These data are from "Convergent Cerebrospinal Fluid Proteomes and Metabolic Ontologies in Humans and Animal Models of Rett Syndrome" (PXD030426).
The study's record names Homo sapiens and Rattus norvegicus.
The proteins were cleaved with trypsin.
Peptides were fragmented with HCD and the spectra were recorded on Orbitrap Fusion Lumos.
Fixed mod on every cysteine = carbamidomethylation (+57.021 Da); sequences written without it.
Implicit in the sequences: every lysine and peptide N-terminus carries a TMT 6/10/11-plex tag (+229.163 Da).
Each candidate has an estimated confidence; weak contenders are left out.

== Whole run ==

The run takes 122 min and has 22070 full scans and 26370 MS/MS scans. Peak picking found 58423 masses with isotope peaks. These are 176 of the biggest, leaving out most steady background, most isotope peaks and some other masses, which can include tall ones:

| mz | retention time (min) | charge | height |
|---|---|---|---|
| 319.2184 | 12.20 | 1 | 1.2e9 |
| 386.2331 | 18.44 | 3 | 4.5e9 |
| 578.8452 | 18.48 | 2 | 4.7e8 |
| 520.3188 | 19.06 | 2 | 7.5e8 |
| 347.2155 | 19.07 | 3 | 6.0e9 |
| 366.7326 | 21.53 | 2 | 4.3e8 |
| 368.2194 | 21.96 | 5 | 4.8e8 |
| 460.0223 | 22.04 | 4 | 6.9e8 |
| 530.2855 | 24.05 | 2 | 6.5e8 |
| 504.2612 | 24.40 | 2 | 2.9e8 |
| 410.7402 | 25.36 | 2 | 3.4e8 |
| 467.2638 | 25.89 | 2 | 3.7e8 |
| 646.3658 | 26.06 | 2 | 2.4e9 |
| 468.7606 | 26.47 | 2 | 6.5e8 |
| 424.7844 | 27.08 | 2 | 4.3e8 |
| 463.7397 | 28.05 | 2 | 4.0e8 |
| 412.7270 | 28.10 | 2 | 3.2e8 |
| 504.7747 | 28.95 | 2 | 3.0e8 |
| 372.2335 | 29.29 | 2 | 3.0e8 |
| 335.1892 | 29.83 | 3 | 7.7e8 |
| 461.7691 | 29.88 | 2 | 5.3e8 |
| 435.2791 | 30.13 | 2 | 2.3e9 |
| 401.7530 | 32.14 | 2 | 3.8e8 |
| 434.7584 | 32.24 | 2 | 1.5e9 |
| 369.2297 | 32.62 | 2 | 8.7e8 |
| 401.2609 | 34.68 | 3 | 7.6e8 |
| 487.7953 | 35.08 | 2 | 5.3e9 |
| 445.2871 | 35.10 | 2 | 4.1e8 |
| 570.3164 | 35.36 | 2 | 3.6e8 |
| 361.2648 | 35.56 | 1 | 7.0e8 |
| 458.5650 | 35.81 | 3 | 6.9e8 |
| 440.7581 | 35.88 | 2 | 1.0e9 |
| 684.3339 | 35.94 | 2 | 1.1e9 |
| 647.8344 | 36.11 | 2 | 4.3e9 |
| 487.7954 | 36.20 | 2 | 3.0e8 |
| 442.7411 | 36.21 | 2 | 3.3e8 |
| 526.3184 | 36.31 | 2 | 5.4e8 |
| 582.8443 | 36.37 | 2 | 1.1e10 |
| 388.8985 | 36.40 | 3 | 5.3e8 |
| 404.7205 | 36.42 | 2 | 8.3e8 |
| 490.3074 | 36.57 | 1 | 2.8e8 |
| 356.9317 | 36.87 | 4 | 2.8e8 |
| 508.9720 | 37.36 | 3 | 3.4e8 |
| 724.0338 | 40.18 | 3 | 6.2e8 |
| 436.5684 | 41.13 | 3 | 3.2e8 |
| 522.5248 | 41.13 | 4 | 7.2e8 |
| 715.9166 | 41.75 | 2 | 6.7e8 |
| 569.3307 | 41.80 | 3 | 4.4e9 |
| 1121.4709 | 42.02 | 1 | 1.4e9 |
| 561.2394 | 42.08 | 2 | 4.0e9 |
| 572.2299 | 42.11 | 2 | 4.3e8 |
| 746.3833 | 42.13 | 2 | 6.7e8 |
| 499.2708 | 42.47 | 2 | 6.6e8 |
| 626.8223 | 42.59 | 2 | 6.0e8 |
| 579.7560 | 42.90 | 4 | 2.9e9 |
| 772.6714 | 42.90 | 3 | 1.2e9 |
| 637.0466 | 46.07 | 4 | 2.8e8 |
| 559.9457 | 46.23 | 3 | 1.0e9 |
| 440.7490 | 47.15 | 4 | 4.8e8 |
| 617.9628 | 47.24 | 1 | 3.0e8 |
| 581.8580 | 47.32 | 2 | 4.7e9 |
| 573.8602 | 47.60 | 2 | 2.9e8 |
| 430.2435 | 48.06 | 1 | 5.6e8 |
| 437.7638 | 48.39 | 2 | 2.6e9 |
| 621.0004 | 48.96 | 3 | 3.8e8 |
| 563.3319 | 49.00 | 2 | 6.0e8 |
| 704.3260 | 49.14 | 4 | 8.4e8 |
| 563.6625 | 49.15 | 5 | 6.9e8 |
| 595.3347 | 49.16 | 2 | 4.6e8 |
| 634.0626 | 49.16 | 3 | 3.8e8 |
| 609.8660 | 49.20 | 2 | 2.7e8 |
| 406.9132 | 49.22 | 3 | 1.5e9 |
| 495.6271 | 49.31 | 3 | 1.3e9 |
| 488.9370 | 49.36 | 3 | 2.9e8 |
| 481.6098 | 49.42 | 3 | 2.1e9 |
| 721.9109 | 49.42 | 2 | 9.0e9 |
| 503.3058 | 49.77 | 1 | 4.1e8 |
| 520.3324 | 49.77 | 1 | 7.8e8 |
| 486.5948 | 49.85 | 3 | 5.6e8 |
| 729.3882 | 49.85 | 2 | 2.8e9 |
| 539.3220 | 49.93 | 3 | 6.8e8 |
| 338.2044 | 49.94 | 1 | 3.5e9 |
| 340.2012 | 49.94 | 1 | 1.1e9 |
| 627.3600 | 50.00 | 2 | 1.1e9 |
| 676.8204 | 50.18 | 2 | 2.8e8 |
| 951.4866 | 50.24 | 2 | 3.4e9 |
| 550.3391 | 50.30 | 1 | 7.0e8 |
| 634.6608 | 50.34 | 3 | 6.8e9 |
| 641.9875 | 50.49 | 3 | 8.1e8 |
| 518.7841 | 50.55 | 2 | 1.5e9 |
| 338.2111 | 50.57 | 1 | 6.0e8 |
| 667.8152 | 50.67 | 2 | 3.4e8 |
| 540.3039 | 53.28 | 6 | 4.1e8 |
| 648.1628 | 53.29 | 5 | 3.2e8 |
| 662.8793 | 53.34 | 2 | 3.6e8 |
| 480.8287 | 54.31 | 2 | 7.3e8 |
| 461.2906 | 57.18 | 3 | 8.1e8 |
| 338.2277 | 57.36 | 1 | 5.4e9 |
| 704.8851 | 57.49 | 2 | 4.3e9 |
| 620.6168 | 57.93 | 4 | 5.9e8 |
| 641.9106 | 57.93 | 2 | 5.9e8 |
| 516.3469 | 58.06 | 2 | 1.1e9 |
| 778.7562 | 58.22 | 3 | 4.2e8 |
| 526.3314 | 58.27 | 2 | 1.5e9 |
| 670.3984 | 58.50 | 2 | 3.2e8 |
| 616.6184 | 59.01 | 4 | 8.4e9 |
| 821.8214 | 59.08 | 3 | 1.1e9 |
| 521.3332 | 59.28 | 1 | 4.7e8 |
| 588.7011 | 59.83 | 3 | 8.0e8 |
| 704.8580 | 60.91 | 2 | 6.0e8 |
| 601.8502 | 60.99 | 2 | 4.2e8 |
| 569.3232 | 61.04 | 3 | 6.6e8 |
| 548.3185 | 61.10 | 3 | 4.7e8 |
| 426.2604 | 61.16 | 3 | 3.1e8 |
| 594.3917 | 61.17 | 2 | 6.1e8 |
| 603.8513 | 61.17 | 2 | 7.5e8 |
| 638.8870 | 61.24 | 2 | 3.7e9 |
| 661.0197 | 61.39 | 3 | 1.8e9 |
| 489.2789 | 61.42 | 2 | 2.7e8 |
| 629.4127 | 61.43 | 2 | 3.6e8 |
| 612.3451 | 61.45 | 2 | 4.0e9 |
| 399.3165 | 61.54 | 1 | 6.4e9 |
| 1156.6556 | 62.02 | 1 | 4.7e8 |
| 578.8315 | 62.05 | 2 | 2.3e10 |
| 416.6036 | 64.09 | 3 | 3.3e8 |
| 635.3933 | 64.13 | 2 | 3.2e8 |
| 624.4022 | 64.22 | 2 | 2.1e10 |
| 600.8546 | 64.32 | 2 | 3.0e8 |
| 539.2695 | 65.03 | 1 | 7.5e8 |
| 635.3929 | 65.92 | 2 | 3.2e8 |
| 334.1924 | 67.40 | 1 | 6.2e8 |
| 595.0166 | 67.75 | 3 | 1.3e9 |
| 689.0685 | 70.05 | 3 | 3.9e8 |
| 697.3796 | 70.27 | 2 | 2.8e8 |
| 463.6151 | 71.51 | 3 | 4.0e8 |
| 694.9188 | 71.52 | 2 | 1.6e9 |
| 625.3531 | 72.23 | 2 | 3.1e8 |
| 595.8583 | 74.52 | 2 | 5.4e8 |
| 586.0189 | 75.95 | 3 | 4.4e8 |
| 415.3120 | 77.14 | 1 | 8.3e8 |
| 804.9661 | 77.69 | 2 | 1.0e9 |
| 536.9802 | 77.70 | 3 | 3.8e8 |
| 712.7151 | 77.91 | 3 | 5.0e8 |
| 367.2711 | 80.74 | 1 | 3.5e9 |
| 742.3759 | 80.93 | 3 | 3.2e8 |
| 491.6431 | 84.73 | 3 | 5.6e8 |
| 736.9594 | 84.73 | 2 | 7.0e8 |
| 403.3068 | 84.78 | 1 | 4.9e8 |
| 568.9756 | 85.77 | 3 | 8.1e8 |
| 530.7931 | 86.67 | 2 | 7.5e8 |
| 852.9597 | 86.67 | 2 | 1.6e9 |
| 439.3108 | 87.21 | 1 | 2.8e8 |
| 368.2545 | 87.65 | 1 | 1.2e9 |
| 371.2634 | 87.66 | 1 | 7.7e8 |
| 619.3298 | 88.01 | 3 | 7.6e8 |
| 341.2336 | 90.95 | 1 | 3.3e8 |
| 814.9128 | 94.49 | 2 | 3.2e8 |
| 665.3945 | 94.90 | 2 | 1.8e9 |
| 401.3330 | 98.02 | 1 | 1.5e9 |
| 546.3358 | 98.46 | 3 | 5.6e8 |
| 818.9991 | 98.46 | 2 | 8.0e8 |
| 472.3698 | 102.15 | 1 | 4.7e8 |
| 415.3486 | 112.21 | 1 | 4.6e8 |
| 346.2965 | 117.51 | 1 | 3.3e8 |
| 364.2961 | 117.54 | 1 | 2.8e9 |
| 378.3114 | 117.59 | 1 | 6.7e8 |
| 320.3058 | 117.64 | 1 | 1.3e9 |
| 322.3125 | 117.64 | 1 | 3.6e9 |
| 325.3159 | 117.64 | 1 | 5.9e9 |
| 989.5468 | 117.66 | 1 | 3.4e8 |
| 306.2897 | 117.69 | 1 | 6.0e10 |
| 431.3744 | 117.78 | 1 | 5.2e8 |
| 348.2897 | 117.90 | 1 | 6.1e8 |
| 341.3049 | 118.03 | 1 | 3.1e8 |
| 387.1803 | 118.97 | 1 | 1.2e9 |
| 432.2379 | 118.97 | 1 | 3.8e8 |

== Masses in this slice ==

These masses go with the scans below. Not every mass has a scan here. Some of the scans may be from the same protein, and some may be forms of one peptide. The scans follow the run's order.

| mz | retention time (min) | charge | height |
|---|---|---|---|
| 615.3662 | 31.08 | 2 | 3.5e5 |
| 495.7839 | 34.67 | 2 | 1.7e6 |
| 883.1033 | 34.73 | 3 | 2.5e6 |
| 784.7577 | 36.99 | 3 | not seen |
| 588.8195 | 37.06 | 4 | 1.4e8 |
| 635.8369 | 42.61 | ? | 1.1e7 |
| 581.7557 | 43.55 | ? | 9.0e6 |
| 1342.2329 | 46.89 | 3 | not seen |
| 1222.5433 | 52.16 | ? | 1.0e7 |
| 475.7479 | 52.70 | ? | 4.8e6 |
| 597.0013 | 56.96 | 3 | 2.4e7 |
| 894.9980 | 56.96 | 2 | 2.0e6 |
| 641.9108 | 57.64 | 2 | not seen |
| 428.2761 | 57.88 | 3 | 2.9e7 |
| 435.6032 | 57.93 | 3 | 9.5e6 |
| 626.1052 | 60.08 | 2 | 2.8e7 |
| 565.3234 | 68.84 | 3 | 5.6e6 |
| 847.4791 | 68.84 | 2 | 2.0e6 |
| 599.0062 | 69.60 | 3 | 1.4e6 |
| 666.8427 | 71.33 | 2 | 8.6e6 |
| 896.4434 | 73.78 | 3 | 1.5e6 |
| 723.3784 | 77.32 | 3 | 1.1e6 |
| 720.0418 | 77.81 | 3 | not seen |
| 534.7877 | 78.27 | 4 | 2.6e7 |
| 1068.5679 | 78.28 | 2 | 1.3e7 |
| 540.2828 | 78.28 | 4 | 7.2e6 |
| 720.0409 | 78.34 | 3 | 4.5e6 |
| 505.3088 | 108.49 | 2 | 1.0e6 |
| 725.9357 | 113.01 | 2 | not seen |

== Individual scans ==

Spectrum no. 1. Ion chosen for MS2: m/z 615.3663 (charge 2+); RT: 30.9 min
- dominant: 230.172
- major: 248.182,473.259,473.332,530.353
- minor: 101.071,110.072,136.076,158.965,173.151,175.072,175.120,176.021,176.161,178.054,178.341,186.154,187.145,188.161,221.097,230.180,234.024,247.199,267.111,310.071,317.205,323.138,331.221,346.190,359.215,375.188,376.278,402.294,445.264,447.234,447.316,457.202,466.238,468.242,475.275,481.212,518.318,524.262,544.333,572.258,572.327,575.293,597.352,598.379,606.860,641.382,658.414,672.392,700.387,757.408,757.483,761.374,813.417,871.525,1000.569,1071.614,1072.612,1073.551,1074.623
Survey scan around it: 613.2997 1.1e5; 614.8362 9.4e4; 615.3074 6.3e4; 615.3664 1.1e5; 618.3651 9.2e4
Possible sequences:
  ENVQGPK [high, 99%]
What each peak is:
101.071 Imm-Q
230.172 cleaved tag
331.221 a1
359.215 b1
376.278 y1
445.264 a2
473.259 b2
473.332 y2
530.353 y3
544.333 a3
572.327 b3
606.860 prec-NH3^2
641.382 y4-NH3
658.414 y4
672.392 a4
700.387 b4
757.408 b5
757.483 y5
871.525 y6

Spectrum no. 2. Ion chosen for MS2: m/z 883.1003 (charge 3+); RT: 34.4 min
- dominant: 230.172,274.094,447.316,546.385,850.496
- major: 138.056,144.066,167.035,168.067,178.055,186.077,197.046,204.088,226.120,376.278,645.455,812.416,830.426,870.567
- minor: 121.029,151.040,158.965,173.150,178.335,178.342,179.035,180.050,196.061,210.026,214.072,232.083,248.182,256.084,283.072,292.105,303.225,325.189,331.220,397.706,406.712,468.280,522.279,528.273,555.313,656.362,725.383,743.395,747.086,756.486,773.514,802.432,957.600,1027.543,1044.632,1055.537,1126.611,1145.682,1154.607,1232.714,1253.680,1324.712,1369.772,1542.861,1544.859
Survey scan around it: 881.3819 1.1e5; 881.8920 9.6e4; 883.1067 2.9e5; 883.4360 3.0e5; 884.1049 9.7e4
Possible sequences:
  THSTSSPQVVAK + O-linked sugar of composition HexNAc1Hex1NeuAc2 (+947.323 Da) (site open) [fairly high, 90%]
What each peak is:
138.056 ox HexNAc fragment
144.066 ox HexNAc fragment
168.067 ox HexNAc-2H2O
186.077 ox HexNAc-H2O
204.088 ox HexNAc
226.120 PQ internal
230.172 cleaved tag
274.094 ox NeuAc-H2O
292.105 ox NeuAc
303.225 a1
325.189 PQV internal
331.220 b1
376.278 y1
406.712 b6-H2O^2
447.316 y2
468.280 b2
528.273 b8^2
546.385 y3
555.313 b3
645.455 y4
656.362 b4
725.383 b5-H2O
743.395 b5
756.486 y5-NH3
773.514 y5
802.432 a6
812.416 b6-H2O
830.426 b6
850.496 Y0^2
870.567 y6
957.600 y7
1027.543 a8
1044.632 y8
1055.537 b8
1126.611 a9
1145.682 y9
1154.607 b9
1232.714 y10
1253.680 b10
1324.712 b11
1369.772 y11

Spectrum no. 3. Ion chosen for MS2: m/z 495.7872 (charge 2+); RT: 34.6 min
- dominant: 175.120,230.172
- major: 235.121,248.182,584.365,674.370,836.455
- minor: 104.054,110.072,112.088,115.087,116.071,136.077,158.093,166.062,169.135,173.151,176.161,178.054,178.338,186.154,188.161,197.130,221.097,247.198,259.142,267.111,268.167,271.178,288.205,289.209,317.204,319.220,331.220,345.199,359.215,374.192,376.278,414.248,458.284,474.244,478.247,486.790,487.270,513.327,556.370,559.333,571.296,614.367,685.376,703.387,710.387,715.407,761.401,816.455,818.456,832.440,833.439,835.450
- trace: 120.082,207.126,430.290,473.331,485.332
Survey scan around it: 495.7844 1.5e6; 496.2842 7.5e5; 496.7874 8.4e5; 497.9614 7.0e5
Possible sequences:
  SPVAMTR [fairly high, 90%]
What each peak is:
104.054 Imm-M
112.088 Imm-R-NH3
158.093 y1-NH3
175.120 y1
230.172 cleaved tag
259.142 y2-NH3
268.167 PVA internal
289.209 a1
317.204 b1
478.247 y4
485.332 a3
487.270 prec-NH3^2
513.327 b3
556.370 a4
584.365 b4
674.370 y6
715.407 b5
816.455 b6

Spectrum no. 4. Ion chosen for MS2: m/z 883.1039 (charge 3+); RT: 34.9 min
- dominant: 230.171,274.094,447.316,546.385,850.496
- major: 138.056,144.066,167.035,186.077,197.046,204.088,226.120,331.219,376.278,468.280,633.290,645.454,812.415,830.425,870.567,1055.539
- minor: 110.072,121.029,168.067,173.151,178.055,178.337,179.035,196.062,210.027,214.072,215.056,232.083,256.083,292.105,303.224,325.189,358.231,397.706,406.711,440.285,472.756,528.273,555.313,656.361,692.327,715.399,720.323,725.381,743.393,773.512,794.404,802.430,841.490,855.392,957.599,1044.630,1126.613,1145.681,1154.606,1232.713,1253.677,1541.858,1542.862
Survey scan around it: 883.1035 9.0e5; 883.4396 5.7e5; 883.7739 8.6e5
Possible sequences:
  THSTSSPQVVAK, carrying O-linked sugar of composition HexNAc1Hex1NeuAc2 (+947.323 Da) at an undetermined site [fairly high, 90%]
What each peak is:
110.072 Imm-H
138.056 ox HexNAc fragment
144.066 ox HexNAc fragment
168.067 ox HexNAc-2H2O
186.077 ox HexNAc-H2O
204.088 ox HexNAc
226.120 PQ internal
230.171 cleaved tag
274.094 ox NeuAc-H2O
292.105 ox NeuAc
303.224 a1
325.189 PQV internal
331.219 b1
376.278 y1
406.711 b6-H2O^2
440.285 a2
447.316 y2
468.280 b2
528.273 b8^2
546.385 y3
555.313 b3
645.454 y4
656.361 b4
715.399 a5
725.381 b5-H2O
743.393 b5
773.512 y5
802.430 a6
812.415 b6-H2O
830.425 b6
850.496 Y0^2
870.567 y6
957.599 y7
1044.630 y8
1055.539 b8
1126.613 a9
1145.681 y9
1154.606 b9
1232.713 y10
1253.677 b10

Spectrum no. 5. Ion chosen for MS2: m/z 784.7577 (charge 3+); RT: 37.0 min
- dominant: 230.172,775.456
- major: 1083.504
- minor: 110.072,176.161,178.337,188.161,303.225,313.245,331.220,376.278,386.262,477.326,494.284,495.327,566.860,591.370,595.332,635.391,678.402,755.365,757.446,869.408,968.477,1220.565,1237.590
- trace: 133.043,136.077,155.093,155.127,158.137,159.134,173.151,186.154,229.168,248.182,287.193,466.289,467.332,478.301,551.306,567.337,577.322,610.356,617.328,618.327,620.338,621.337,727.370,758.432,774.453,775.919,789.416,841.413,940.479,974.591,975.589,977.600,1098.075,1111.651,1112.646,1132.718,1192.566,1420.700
Possible sequences:
  TYTCNVDHKPSNTK [high, 99%]
What each peak is:
110.072 Imm-H
133.043 Imm-C(cam)
136.077 Imm-Y
230.172 cleaved tag
303.225 a1
331.220 b1
376.278 y1
466.289 a2
467.332 HK-CO internal
477.326 y2
494.284 b2
495.327 HK internal
566.860 y6^2
567.337 a3
577.322 b3-H2O
591.370 y3
595.332 b3
610.356 DHK internal
620.338 y12^3
635.391 y7^2
678.402 y4
727.370 a4
755.365 b4
757.446 y5-H2O
758.432 y5-NH3
775.456 y5
789.416 b9^2
841.413 a5
869.408 b5
940.479 a6
968.477 b6
1083.504 b7
1132.718 y6
1192.566 a8
1220.565 b8

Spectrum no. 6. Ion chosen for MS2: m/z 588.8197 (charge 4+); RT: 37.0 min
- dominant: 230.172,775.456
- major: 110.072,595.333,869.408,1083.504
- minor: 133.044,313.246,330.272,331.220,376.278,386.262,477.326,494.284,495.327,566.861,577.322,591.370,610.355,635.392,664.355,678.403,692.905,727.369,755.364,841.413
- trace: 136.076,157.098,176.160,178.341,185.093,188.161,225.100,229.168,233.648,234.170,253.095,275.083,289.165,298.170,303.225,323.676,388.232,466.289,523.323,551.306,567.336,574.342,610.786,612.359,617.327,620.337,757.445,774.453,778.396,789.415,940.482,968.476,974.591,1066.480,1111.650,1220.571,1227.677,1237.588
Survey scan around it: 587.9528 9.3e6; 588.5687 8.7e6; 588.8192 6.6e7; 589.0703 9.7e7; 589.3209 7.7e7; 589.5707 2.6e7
The same neutral mass as scan 5, in a different charge state and at about the same time. The peaks in common include that scan's y1, y2, y3, y4, y5, y6^2, y7^2 and y12^3.
Possible sequences:
  TYTCNVDHKPSNTK [high, 99%]
What each peak is:
110.072 Imm-H
133.044 Imm-C(cam)
136.076 Imm-Y
157.098 PS-CO internal
185.093 PS internal
225.100 DH-CO internal
230.172 cleaved tag
253.095 DH internal
275.083 CN internal
303.225 a1
331.220 b1
376.278 y1
388.232 y5^2
466.289 a2
477.326 y2
494.284 b2
495.327 HK internal
566.861 y6^2
567.336 a3
574.342 y3-NH3
577.322 b3-H2O
591.370 y3
595.333 b3
610.355 DHK internal
610.786 b8^2
620.337 y12^3
635.392 y7^2
678.403 y4
692.905 y8^2
727.369 a4
755.364 b4
757.445 y5-H2O
775.456 y5
789.415 b9^2
841.413 a5
869.408 b5
940.482 a6
968.476 b6
1066.480 b7-NH3
1083.504 b7
1220.571 b8

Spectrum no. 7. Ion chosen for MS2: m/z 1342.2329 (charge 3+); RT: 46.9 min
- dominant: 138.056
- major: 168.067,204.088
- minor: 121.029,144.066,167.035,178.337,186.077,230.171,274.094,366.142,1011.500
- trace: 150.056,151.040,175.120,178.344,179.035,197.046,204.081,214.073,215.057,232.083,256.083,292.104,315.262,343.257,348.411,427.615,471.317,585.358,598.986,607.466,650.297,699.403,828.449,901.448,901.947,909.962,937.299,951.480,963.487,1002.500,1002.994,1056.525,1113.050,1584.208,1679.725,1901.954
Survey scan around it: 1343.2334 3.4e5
Possible sequences:
  LQNNENN(+2204.77)ISCVER picked at isotope +1 [fairly high, 90%]
What each peak is:
138.056 ox HexNAc fragment
144.066 ox HexNAc fragment
168.067 ox HexNAc-2H2O
175.120 y1
186.077 ox HexNAc-H2O
204.088 ox HexNAc
230.171 cleaved tag
274.094 ox NeuAc-H2O
292.104 ox NeuAc
315.262 a1
343.257 b1
366.142 ox HexHexNAc
471.317 b2
585.358 b3
650.297 y5
699.403 b4
828.449 b5
909.962 Y0^2
1011.500 Y1^2
1056.525 b7

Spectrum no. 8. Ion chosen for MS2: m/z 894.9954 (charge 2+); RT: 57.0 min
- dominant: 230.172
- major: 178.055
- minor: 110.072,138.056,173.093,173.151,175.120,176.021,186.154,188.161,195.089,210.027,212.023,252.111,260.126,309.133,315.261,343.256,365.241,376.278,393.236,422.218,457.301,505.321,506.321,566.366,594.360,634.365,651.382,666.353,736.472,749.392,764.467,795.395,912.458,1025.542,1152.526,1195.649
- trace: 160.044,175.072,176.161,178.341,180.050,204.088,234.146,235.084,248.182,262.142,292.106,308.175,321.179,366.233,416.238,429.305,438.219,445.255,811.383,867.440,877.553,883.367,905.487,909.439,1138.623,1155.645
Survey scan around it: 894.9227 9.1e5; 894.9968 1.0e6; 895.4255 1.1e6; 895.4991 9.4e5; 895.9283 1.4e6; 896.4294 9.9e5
Possible sequences:
  INHGILYDEEK [high, 99%]
What each peak is:
110.072 Imm-H
230.172 cleaved tag
308.175 HGI internal
309.133 NHG internal
315.261 a1
343.256 b1
376.278 y1
422.218 NHGI internal
429.305 a2
457.301 b2
505.321 y2
566.366 a3
594.360 b3
634.365 y3
651.382 b4
736.472 a5
749.392 y4
764.467 b5
877.553 b6
912.458 y5
1025.542 y6
1138.623 y7
1155.645 b8
1195.649 y8

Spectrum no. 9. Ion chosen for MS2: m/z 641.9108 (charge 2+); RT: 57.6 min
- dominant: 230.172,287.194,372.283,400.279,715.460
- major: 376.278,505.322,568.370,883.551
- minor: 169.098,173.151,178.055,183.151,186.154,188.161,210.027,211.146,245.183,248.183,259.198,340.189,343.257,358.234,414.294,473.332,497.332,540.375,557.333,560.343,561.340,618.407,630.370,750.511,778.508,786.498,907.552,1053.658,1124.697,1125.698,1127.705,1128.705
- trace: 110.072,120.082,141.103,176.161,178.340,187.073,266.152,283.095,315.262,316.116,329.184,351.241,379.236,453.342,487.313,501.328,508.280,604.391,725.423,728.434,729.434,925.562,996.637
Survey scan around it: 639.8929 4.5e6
Possible sequences:
  GLPAPIEK [high, 98%]
What each peak is:
141.103 PA-CO internal
169.098 PA internal
183.151 LP-CO internal
211.146 LP internal
230.172 cleaved tag
259.198 a1
266.152 PAP internal
287.194 b1
340.189 PIE internal
358.234 y4^2
372.283 a2
376.278 y1
379.236 LPAP internal
400.279 b2
487.313 y2-H2O
497.332 b3
505.322 y2
508.280 PAPIE internal
540.375 a4
568.370 b4
618.407 y3
715.460 y4
750.511 a6
778.508 b6
786.498 y5
883.551 y6
907.552 b7
996.637 y7

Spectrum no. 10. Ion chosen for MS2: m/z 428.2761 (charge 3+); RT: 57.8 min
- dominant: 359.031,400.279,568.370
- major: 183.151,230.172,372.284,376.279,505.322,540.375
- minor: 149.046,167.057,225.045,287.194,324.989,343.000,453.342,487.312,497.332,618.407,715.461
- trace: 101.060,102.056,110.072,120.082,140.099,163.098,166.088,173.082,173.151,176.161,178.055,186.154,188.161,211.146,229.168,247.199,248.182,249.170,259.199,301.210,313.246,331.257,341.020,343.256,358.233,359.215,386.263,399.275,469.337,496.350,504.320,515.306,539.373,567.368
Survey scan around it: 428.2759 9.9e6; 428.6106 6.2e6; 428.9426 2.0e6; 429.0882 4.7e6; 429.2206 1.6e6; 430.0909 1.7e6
Same neutral mass as scan 9, in a different charge state and at about the same time. Shared peaks include that scan's b2, b3, b4, y1, y2, y3, y4 and y4^2.
Possible sequences:
  GLPAPIEK [high, 98%]
What each peak is:
102.056 Imm-E
183.151 LP-CO internal
211.146 LP internal
230.172 cleaved tag
259.199 a1
287.194 b1
358.233 y4^2
372.284 a2
376.279 y1
400.279 b2
469.337 a3
487.312 y2-H2O
497.332 b3
505.322 y2
540.375 a4
568.370 b4
618.407 y3
715.461 y4

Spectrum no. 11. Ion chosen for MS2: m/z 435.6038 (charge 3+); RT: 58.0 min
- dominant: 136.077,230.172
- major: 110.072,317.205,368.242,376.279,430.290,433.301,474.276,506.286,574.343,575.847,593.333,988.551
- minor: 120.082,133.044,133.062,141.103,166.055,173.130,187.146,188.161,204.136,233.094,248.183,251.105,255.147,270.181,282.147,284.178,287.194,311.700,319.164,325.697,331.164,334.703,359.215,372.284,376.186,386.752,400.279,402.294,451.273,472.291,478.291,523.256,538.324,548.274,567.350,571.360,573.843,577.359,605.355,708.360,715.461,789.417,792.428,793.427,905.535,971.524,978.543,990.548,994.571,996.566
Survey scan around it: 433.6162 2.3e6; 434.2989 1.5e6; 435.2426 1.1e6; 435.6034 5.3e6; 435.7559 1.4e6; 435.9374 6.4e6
Possible sequences: unknown

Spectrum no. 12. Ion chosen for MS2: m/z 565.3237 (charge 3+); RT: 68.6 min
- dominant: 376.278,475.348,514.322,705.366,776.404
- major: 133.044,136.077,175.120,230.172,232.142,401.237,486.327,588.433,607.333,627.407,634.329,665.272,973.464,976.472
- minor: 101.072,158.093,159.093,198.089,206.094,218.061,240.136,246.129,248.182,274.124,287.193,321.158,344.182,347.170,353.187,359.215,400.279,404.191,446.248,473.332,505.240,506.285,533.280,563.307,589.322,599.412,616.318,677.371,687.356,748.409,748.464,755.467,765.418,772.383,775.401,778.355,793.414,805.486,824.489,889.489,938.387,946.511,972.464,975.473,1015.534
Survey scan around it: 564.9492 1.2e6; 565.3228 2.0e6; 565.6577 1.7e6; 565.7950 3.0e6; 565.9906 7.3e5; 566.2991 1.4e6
Possible sequences:
  SESTAALGCLVK [high, 99%]
What each peak is:
133.044 Imm-C(cam)
230.172 cleaved tag
376.278 y1
446.248 b2
475.348 y2
533.280 b3
588.433 y3
616.318 b4-H2O
634.329 b4
677.371 a5
687.356 b5-H2O
705.366 b5
748.409 a6
748.464 y4
776.404 b6
805.486 y5
889.489 b7
946.511 b8

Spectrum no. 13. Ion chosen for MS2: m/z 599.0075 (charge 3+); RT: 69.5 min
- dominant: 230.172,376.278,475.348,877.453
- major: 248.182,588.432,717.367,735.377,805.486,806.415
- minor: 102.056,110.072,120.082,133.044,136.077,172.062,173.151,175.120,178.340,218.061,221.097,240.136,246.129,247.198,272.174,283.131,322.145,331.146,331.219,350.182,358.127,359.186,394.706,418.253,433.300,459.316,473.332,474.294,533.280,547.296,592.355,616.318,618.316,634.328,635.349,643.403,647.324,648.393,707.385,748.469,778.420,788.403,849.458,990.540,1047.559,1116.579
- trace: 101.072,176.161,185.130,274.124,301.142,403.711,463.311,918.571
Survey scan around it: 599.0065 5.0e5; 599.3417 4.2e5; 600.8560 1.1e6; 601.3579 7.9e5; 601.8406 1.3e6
Compared with scan 12, this peptide measures about 101.05 Da heavier. The peaks in common include that scan's y1, y2, y3, y4 and y5. Shifted by that mass: that scan's b2 to 547.296 (b3 here), b3 to 634.328 (b4 here), b4 to 735.377 (b5 here), b5 to 806.415 (b6 here), b6 to 877.453 (b7 here).
Possible sequences:
  TSESTAALGCLVK [high, 99%]
What each peak is:
102.056 Imm-E
133.044 Imm-C(cam)
185.130 AL internal
218.061 GC internal
230.172 cleaved tag
246.129 CL-CO internal
274.124 CL internal
331.146 LGC internal
331.219 b1
376.278 y1
418.253 b2
475.348 y2
547.296 b3
588.432 y3
616.318 b4-H2O
634.328 b4
707.385 a5
717.367 b5-H2O
735.377 b5
748.469 y4
778.420 a6
788.403 b6-H2O
805.486 y5
806.415 b6
849.458 a7
877.453 b7
918.571 y6
990.540 b8
1047.559 b9

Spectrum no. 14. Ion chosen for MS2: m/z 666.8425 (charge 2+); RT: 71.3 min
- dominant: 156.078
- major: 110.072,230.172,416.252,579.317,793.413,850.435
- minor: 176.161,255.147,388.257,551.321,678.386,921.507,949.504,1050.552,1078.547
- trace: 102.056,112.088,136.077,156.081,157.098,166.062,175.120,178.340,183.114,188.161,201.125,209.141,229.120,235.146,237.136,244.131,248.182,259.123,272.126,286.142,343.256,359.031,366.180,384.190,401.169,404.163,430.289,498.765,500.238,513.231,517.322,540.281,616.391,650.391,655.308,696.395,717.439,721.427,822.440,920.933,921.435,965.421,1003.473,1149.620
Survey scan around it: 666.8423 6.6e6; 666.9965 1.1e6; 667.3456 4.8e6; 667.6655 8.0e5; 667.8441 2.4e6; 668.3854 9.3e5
Possible sequences:
  WYVDGVEVH [high, 99%]
What each peak is:
102.056 Imm-E
110.072 Imm-H
136.077 Imm-Y
156.078 y1
157.098 GV internal
201.125 VE-CO internal
229.120 VE internal
230.172 cleaved tag
237.136 y2-H2O
255.147 y2
272.126 VDG internal
286.142 GVE internal
366.180 y3-H2O
384.190 y3
388.257 a1
401.169 DGVE internal
416.252 b1
540.281 y5
551.321 a2
579.317 b2
650.391 a3
655.308 y6
678.386 b3
793.413 b4
822.440 a5
850.435 b5
921.507 a6
949.504 b6
1050.552 a7
1078.547 b7

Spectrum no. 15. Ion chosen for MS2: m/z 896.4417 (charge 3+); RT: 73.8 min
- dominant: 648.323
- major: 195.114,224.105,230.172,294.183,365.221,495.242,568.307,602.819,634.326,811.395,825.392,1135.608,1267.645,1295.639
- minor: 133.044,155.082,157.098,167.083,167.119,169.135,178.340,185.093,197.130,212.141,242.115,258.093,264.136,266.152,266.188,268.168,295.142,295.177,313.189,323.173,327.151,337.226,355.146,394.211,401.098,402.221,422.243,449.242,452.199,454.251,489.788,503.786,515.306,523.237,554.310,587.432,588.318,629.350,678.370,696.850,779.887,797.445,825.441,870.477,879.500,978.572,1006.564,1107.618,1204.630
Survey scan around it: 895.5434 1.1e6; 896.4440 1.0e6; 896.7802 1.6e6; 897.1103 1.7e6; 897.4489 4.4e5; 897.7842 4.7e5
Possible sequences:
  KCCVECPPCPAPPVAGPSVF [medium, 80%]
  other [very low, 20%]
What each peak is:
133.044 Imm-C(cam)
224.105 GPS-H2O internal
230.172 cleaved tag
242.115 GPS internal
266.152 PAP internal
268.168 PVA internal
294.183 PPV internal
355.146 CPP internal
365.221 APPV internal
422.243 PPVAG internal
449.242 y4
452.199 PPCP internal
454.251 b3^2
503.786 b4^2
523.237 PPCPA internal
568.307 b5^2
587.432 b1
648.323 b6^2
696.850 b7^2
825.392 b9^2
870.477 y9
879.500 a3
978.572 a4
1006.564 b4
1107.618 a5
1135.608 b5
1267.645 a6
1295.639 b6

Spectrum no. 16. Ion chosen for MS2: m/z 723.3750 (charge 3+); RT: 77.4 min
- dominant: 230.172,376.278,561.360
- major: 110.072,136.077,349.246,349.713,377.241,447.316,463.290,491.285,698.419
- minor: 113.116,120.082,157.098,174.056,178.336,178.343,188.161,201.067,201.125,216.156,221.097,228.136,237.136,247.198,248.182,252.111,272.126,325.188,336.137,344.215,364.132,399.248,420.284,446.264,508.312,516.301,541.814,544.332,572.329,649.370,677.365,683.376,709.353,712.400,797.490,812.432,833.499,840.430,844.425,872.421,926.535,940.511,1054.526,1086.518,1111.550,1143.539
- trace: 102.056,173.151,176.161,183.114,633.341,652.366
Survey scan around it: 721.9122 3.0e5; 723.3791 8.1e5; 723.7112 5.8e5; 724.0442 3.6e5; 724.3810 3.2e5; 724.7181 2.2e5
Possible sequences:
  FNW(+31.99)YVDGVEVHNAK [very low, 25%]
  other [medium, 75%]
What each peak is:
102.056 Imm-E
110.072 Imm-H
120.082 Imm-F
136.077 Imm-Y
157.098 GV internal
230.172 cleaved tag
237.136 VH internal
252.111 HN internal
272.126 VDG internal
349.246 a1
349.713 y4^2
376.278 y1
377.241 b1
399.248 y5^2
447.316 y2
463.290 a2
491.285 b2
541.814 y8^2
544.332 y3-NH3
561.360 y3
698.419 y4
709.353 b3
797.490 y5
844.425 a4
872.421 b4
926.535 y6
1086.518 b6
1143.539 b7

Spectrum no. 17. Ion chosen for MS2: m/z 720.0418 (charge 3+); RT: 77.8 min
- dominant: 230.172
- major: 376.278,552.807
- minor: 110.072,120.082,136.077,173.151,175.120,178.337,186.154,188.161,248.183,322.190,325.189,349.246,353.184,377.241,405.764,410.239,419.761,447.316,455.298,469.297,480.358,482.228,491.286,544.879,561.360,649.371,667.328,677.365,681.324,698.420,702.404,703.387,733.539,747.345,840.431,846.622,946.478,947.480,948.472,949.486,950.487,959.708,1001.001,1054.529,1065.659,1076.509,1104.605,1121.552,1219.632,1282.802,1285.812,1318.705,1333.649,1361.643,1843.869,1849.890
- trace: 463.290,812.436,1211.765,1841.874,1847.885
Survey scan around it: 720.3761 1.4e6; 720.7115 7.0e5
Possible sequences: none found

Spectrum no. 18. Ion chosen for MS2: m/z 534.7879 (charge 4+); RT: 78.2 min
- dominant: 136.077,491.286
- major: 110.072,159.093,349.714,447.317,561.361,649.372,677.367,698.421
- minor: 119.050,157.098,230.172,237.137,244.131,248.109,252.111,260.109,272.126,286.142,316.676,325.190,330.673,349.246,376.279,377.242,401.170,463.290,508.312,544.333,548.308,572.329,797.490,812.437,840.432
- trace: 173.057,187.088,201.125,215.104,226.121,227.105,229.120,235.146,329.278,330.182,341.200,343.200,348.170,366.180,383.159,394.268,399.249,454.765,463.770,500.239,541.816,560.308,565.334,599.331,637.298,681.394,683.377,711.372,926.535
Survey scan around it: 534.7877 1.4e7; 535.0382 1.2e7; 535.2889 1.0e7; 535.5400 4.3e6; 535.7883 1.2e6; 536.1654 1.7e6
Possible sequences:
  FNWYVDGVEVHNAK [high, 99%]
What each peak is:
110.072 Imm-H
136.077 Imm-Y
157.098 GV internal
159.093 Imm-W
173.057 DG internal
201.125 VE-CO internal
215.104 VD internal
229.120 VE internal
230.172 cleaved tag
237.137 VH internal
252.111 HN internal
272.126 VDG internal
286.142 GVE internal
341.200 y4-NH3^2
348.170 EVH-H2O internal
349.246 a1
349.714 y4^2
366.180 EVH internal
376.279 y1
377.242 b1
399.249 y5^2
401.170 DGVE internal
447.317 y2
454.765 y6-H2O^2
463.290 a2
463.770 y6^2
491.286 b2
541.816 y8^2
544.333 y3-NH3
561.361 y3
599.331 y9^2
649.372 a3
677.367 b3
681.394 y4-NH3
698.421 y4
797.490 y5
812.437 a4
840.432 b4
926.535 y6

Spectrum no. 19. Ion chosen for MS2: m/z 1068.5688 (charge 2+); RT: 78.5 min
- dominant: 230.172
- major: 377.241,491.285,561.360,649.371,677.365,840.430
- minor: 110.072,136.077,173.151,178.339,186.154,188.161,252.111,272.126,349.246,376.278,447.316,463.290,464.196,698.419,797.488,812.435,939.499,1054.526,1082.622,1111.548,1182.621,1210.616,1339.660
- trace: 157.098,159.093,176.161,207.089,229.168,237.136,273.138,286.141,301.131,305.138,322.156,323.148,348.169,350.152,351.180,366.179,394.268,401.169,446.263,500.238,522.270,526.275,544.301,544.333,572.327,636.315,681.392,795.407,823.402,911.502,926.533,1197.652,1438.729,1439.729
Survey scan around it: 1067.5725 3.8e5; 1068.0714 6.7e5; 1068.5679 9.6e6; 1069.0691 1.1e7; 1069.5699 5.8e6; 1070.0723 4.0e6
Same neutral mass as scan 18, at another charge and at about the same time. Recurring here: that scan's b3, b4, y1, y2, y3, y4, y5 and y6.
Possible sequences:
  FNWYVDGVEVHNAK [high, 99%]
What each peak is:
110.072 Imm-H
136.077 Imm-Y
157.098 GV internal
159.093 Imm-W
230.172 cleaved tag
237.136 VH internal
252.111 HN internal
272.126 VDG internal
273.138 NW-CO internal
286.141 GVE internal
301.131 NW internal
322.156 WY-CO internal
323.148 HNA internal
348.169 EVH-H2O internal
349.246 a1
350.152 WY internal
351.180 VHN internal
366.179 EVH internal
376.278 y1
377.241 b1
401.169 DGVE internal
447.316 y2
463.290 a2
464.196 NWY internal
491.285 b2
544.333 y3-NH3
561.360 y3
649.371 a3
677.365 b3
681.392 y4-NH3
698.419 y4
797.488 y5
812.435 a4
823.402 b4-NH3
840.430 b4
911.502 a5
926.533 y6
939.499 b5
1054.526 b6
1082.622 y8
1111.548 b7
1182.621 a8
1197.652 y9
1210.616 b8
1339.660 b9
1438.729 b10
1439.729 b10+i

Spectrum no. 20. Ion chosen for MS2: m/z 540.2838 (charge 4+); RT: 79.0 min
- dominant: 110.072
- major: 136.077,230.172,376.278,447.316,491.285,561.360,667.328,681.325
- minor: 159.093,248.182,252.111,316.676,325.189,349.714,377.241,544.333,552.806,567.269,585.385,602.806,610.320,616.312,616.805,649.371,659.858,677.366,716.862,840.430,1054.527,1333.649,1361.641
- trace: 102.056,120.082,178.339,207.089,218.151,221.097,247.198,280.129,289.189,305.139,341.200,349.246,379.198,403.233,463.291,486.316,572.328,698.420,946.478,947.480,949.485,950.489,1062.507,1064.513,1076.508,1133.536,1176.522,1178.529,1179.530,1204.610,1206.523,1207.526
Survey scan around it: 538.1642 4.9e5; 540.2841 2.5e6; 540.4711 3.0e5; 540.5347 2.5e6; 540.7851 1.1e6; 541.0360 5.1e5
Against scan 19, the neutral mass is about 21.98 Da heavier. Recurring here: that scan's b1, b2, b3, b4, y1, y2, y3 and y4. Shifted by that mass: scan 19's b6 to 1076.508, b7 to 1133.536, b9 to 1361.641.
Possible sequences:
  FNWYVDGVEVHNAK + a sodium ion in place of a proton (+21.982 Da) (site open) [fairly high, 90%]
What each peak is:
102.056 Imm-E
110.072 Imm-H
120.082 Imm-F
136.077 Imm-Y
159.093 Imm-W
230.172 cleaved tag
252.111 HN internal
341.200 y4-NH3^2
349.246 a1
349.714 y4^2
376.278 y1
377.241 b1
447.316 y2
463.291 a2
491.285 b2
544.333 y3-NH3
561.360 y3
610.320 y9^2
649.371 a3
659.858 y10^2
677.366 b3
698.420 y4
840.430 b4
1076.508 b6
1133.536 b7
1333.649 a9
1361.641 b9

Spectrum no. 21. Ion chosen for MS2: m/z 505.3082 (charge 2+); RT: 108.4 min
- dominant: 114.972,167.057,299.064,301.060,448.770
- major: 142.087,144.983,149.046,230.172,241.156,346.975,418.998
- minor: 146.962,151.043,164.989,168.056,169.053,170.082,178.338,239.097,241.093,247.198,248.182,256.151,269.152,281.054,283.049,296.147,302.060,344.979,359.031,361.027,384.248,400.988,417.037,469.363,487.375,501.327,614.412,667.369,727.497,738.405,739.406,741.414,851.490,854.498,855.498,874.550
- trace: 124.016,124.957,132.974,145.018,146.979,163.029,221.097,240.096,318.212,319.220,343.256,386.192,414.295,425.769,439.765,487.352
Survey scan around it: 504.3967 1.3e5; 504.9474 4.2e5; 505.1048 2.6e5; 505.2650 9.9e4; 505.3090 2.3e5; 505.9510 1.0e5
Possible sequences:
  LASLIEI + a sodium ion in place of a proton (+21.982 Da) (site open) [very low, 15%]
  LASLLEL + a sodium ion in place of a proton (+21.982 Da) (site open) [very low, 15%]
  IASLLEI + a sodium ion in place of a proton (+21.982 Da) (site open) [very low, 15%]
  other [low, 55%]
The sequence fits with Ile and with Leu.
What each peak is for the first candidate:
230.172 cleaved tag
343.256 b1
414.295 b2
501.327 b3
614.412 b4
667.369 y6
727.497 b5

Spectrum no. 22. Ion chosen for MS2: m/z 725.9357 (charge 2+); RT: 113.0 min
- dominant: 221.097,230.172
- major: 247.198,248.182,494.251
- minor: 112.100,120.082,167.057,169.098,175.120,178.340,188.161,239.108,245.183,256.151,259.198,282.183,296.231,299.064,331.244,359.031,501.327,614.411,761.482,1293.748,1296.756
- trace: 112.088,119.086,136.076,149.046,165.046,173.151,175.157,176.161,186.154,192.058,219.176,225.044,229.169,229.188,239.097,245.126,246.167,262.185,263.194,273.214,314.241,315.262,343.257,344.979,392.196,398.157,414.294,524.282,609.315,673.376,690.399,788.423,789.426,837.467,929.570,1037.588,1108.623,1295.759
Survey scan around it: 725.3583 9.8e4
Possible sequences:
  LASLFPALFSR [fairly high, 90%]
What each peak is:
112.088 Imm-R-NH3
120.082 Imm-F
175.120 y1
230.172 cleaved tag
245.126 y2-NH3
315.262 a1
343.257 b1
392.196 y3-NH3
414.294 b2
501.327 b3
614.411 b4
673.376 y6-NH3
690.399 y6
761.482 b5
837.467 y7
929.570 b7
1037.588 y9
1108.623 y10

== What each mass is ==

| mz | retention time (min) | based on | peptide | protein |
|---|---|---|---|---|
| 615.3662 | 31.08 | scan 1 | ENVQGPK | LAMA5 |
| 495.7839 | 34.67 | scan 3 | SPVAMTR | LAMA5 |
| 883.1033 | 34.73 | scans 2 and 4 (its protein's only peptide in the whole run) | THSTSSPQVVAK plus O-linked sugar of composition HexNAc1Hex1NeuAc2 (+947.323 Da), site not determined | VSTM2A (rests on one peptide) |
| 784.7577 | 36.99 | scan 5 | TYTCNVDHKPSNTK | IGHG2 (or a close relative) |
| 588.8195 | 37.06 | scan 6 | TYTCNVDHKPSNTK | IGHG2 (or a close relative) |
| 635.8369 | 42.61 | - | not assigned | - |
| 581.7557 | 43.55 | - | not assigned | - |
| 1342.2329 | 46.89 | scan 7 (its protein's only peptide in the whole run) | LQNNENN(+2204.77)ISCVER picked at isotope +1 | CFHR1 (or a close relative) (rests on one peptide) |
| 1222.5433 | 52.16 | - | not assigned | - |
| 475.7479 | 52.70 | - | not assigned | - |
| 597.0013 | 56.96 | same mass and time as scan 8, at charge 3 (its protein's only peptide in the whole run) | INHGILYDEEK | CFHR1 (or a close relative) (rests on one peptide) |
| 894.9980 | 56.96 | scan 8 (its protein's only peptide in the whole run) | INHGILYDEEK | CFHR1 (or a close relative) (rests on one peptide) |
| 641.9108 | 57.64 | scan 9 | GLPAPIEK | IGHG2 (or a close relative) |
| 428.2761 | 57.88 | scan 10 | GLPAPIEK | IGHG2 (or a close relative) |
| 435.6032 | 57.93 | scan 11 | not assigned | - |
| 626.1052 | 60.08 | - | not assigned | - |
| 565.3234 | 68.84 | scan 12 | SESTAALGCLVK | IGHG2 (or a close relative) |
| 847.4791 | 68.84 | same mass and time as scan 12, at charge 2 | SESTAALGCLVK | IGHG2 (or a close relative) |
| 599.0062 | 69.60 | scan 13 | TSESTAALGCLVK | IGHG2 (or a close relative) |
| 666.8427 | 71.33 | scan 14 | WYVDGVEVH | IGHG2 (or a close relative) |
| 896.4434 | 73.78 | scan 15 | KCCVECPPCPAPPVAGPSVF (uncertain) | IGHG2, if the peptide is right |
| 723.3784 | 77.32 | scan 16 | FNW(+31.99)YVDGVEVHNAK (only a guess) | IGHG2 (or a close relative), if the peptide is right |
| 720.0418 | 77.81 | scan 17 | not assigned | - |
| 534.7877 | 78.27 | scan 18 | FNWYVDGVEVHNAK | IGHG2 (or a close relative) |
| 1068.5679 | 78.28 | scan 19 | FNWYVDGVEVHNAK | IGHG2 (or a close relative) |
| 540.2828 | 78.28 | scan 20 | FNWYVDGVEVHNAK + a sodium ion in place of a proton (+21.982 Da) (site open) | IGHG2 (or a close relative) |
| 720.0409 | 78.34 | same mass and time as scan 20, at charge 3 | FNWYVDGVEVHNAK with a sodium ion in place of a proton (+21.982 Da); the site is not settled | IGHG2 (or a close relative) |
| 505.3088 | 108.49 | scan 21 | LASLIEI with a sodium ion in place of a proton (+21.982 Da) (unlocalised) (only a guess) | FMOD (or a close relative), if the peptide is right |
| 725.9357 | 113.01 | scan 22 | LASLFPALFSR | MINPP1 |

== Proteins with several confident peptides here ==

- Scans 1 and 3: 2 peptides of Laminin subunit alpha-5 (LAMA5, O15230, Homo sapiens). These scans cover residues 1600-1606 and 3673-3679 of its 3695 residues.
- Scans 5, 6, 9, 10, 12, 13, 14, 18, 19 and 20: 6 peptides of Immunoglobulin heavy constant gamma 2 (IGHG2, P01859, Homo sapiens). These scans cover residues 18-30, 80-93, 154-167 and 206-213 of its 395 residues. Each could also come from a close relative. Scans 15 and 16 may belong here too.
- Scans 7 and 8: 2 peptides of Complement factor H-related protein 1 (CFHR1, Q03591, Homo sapiens). These scans cover residues 28-38 and 120-132 of its 330 residues. Each could also come from a close relative.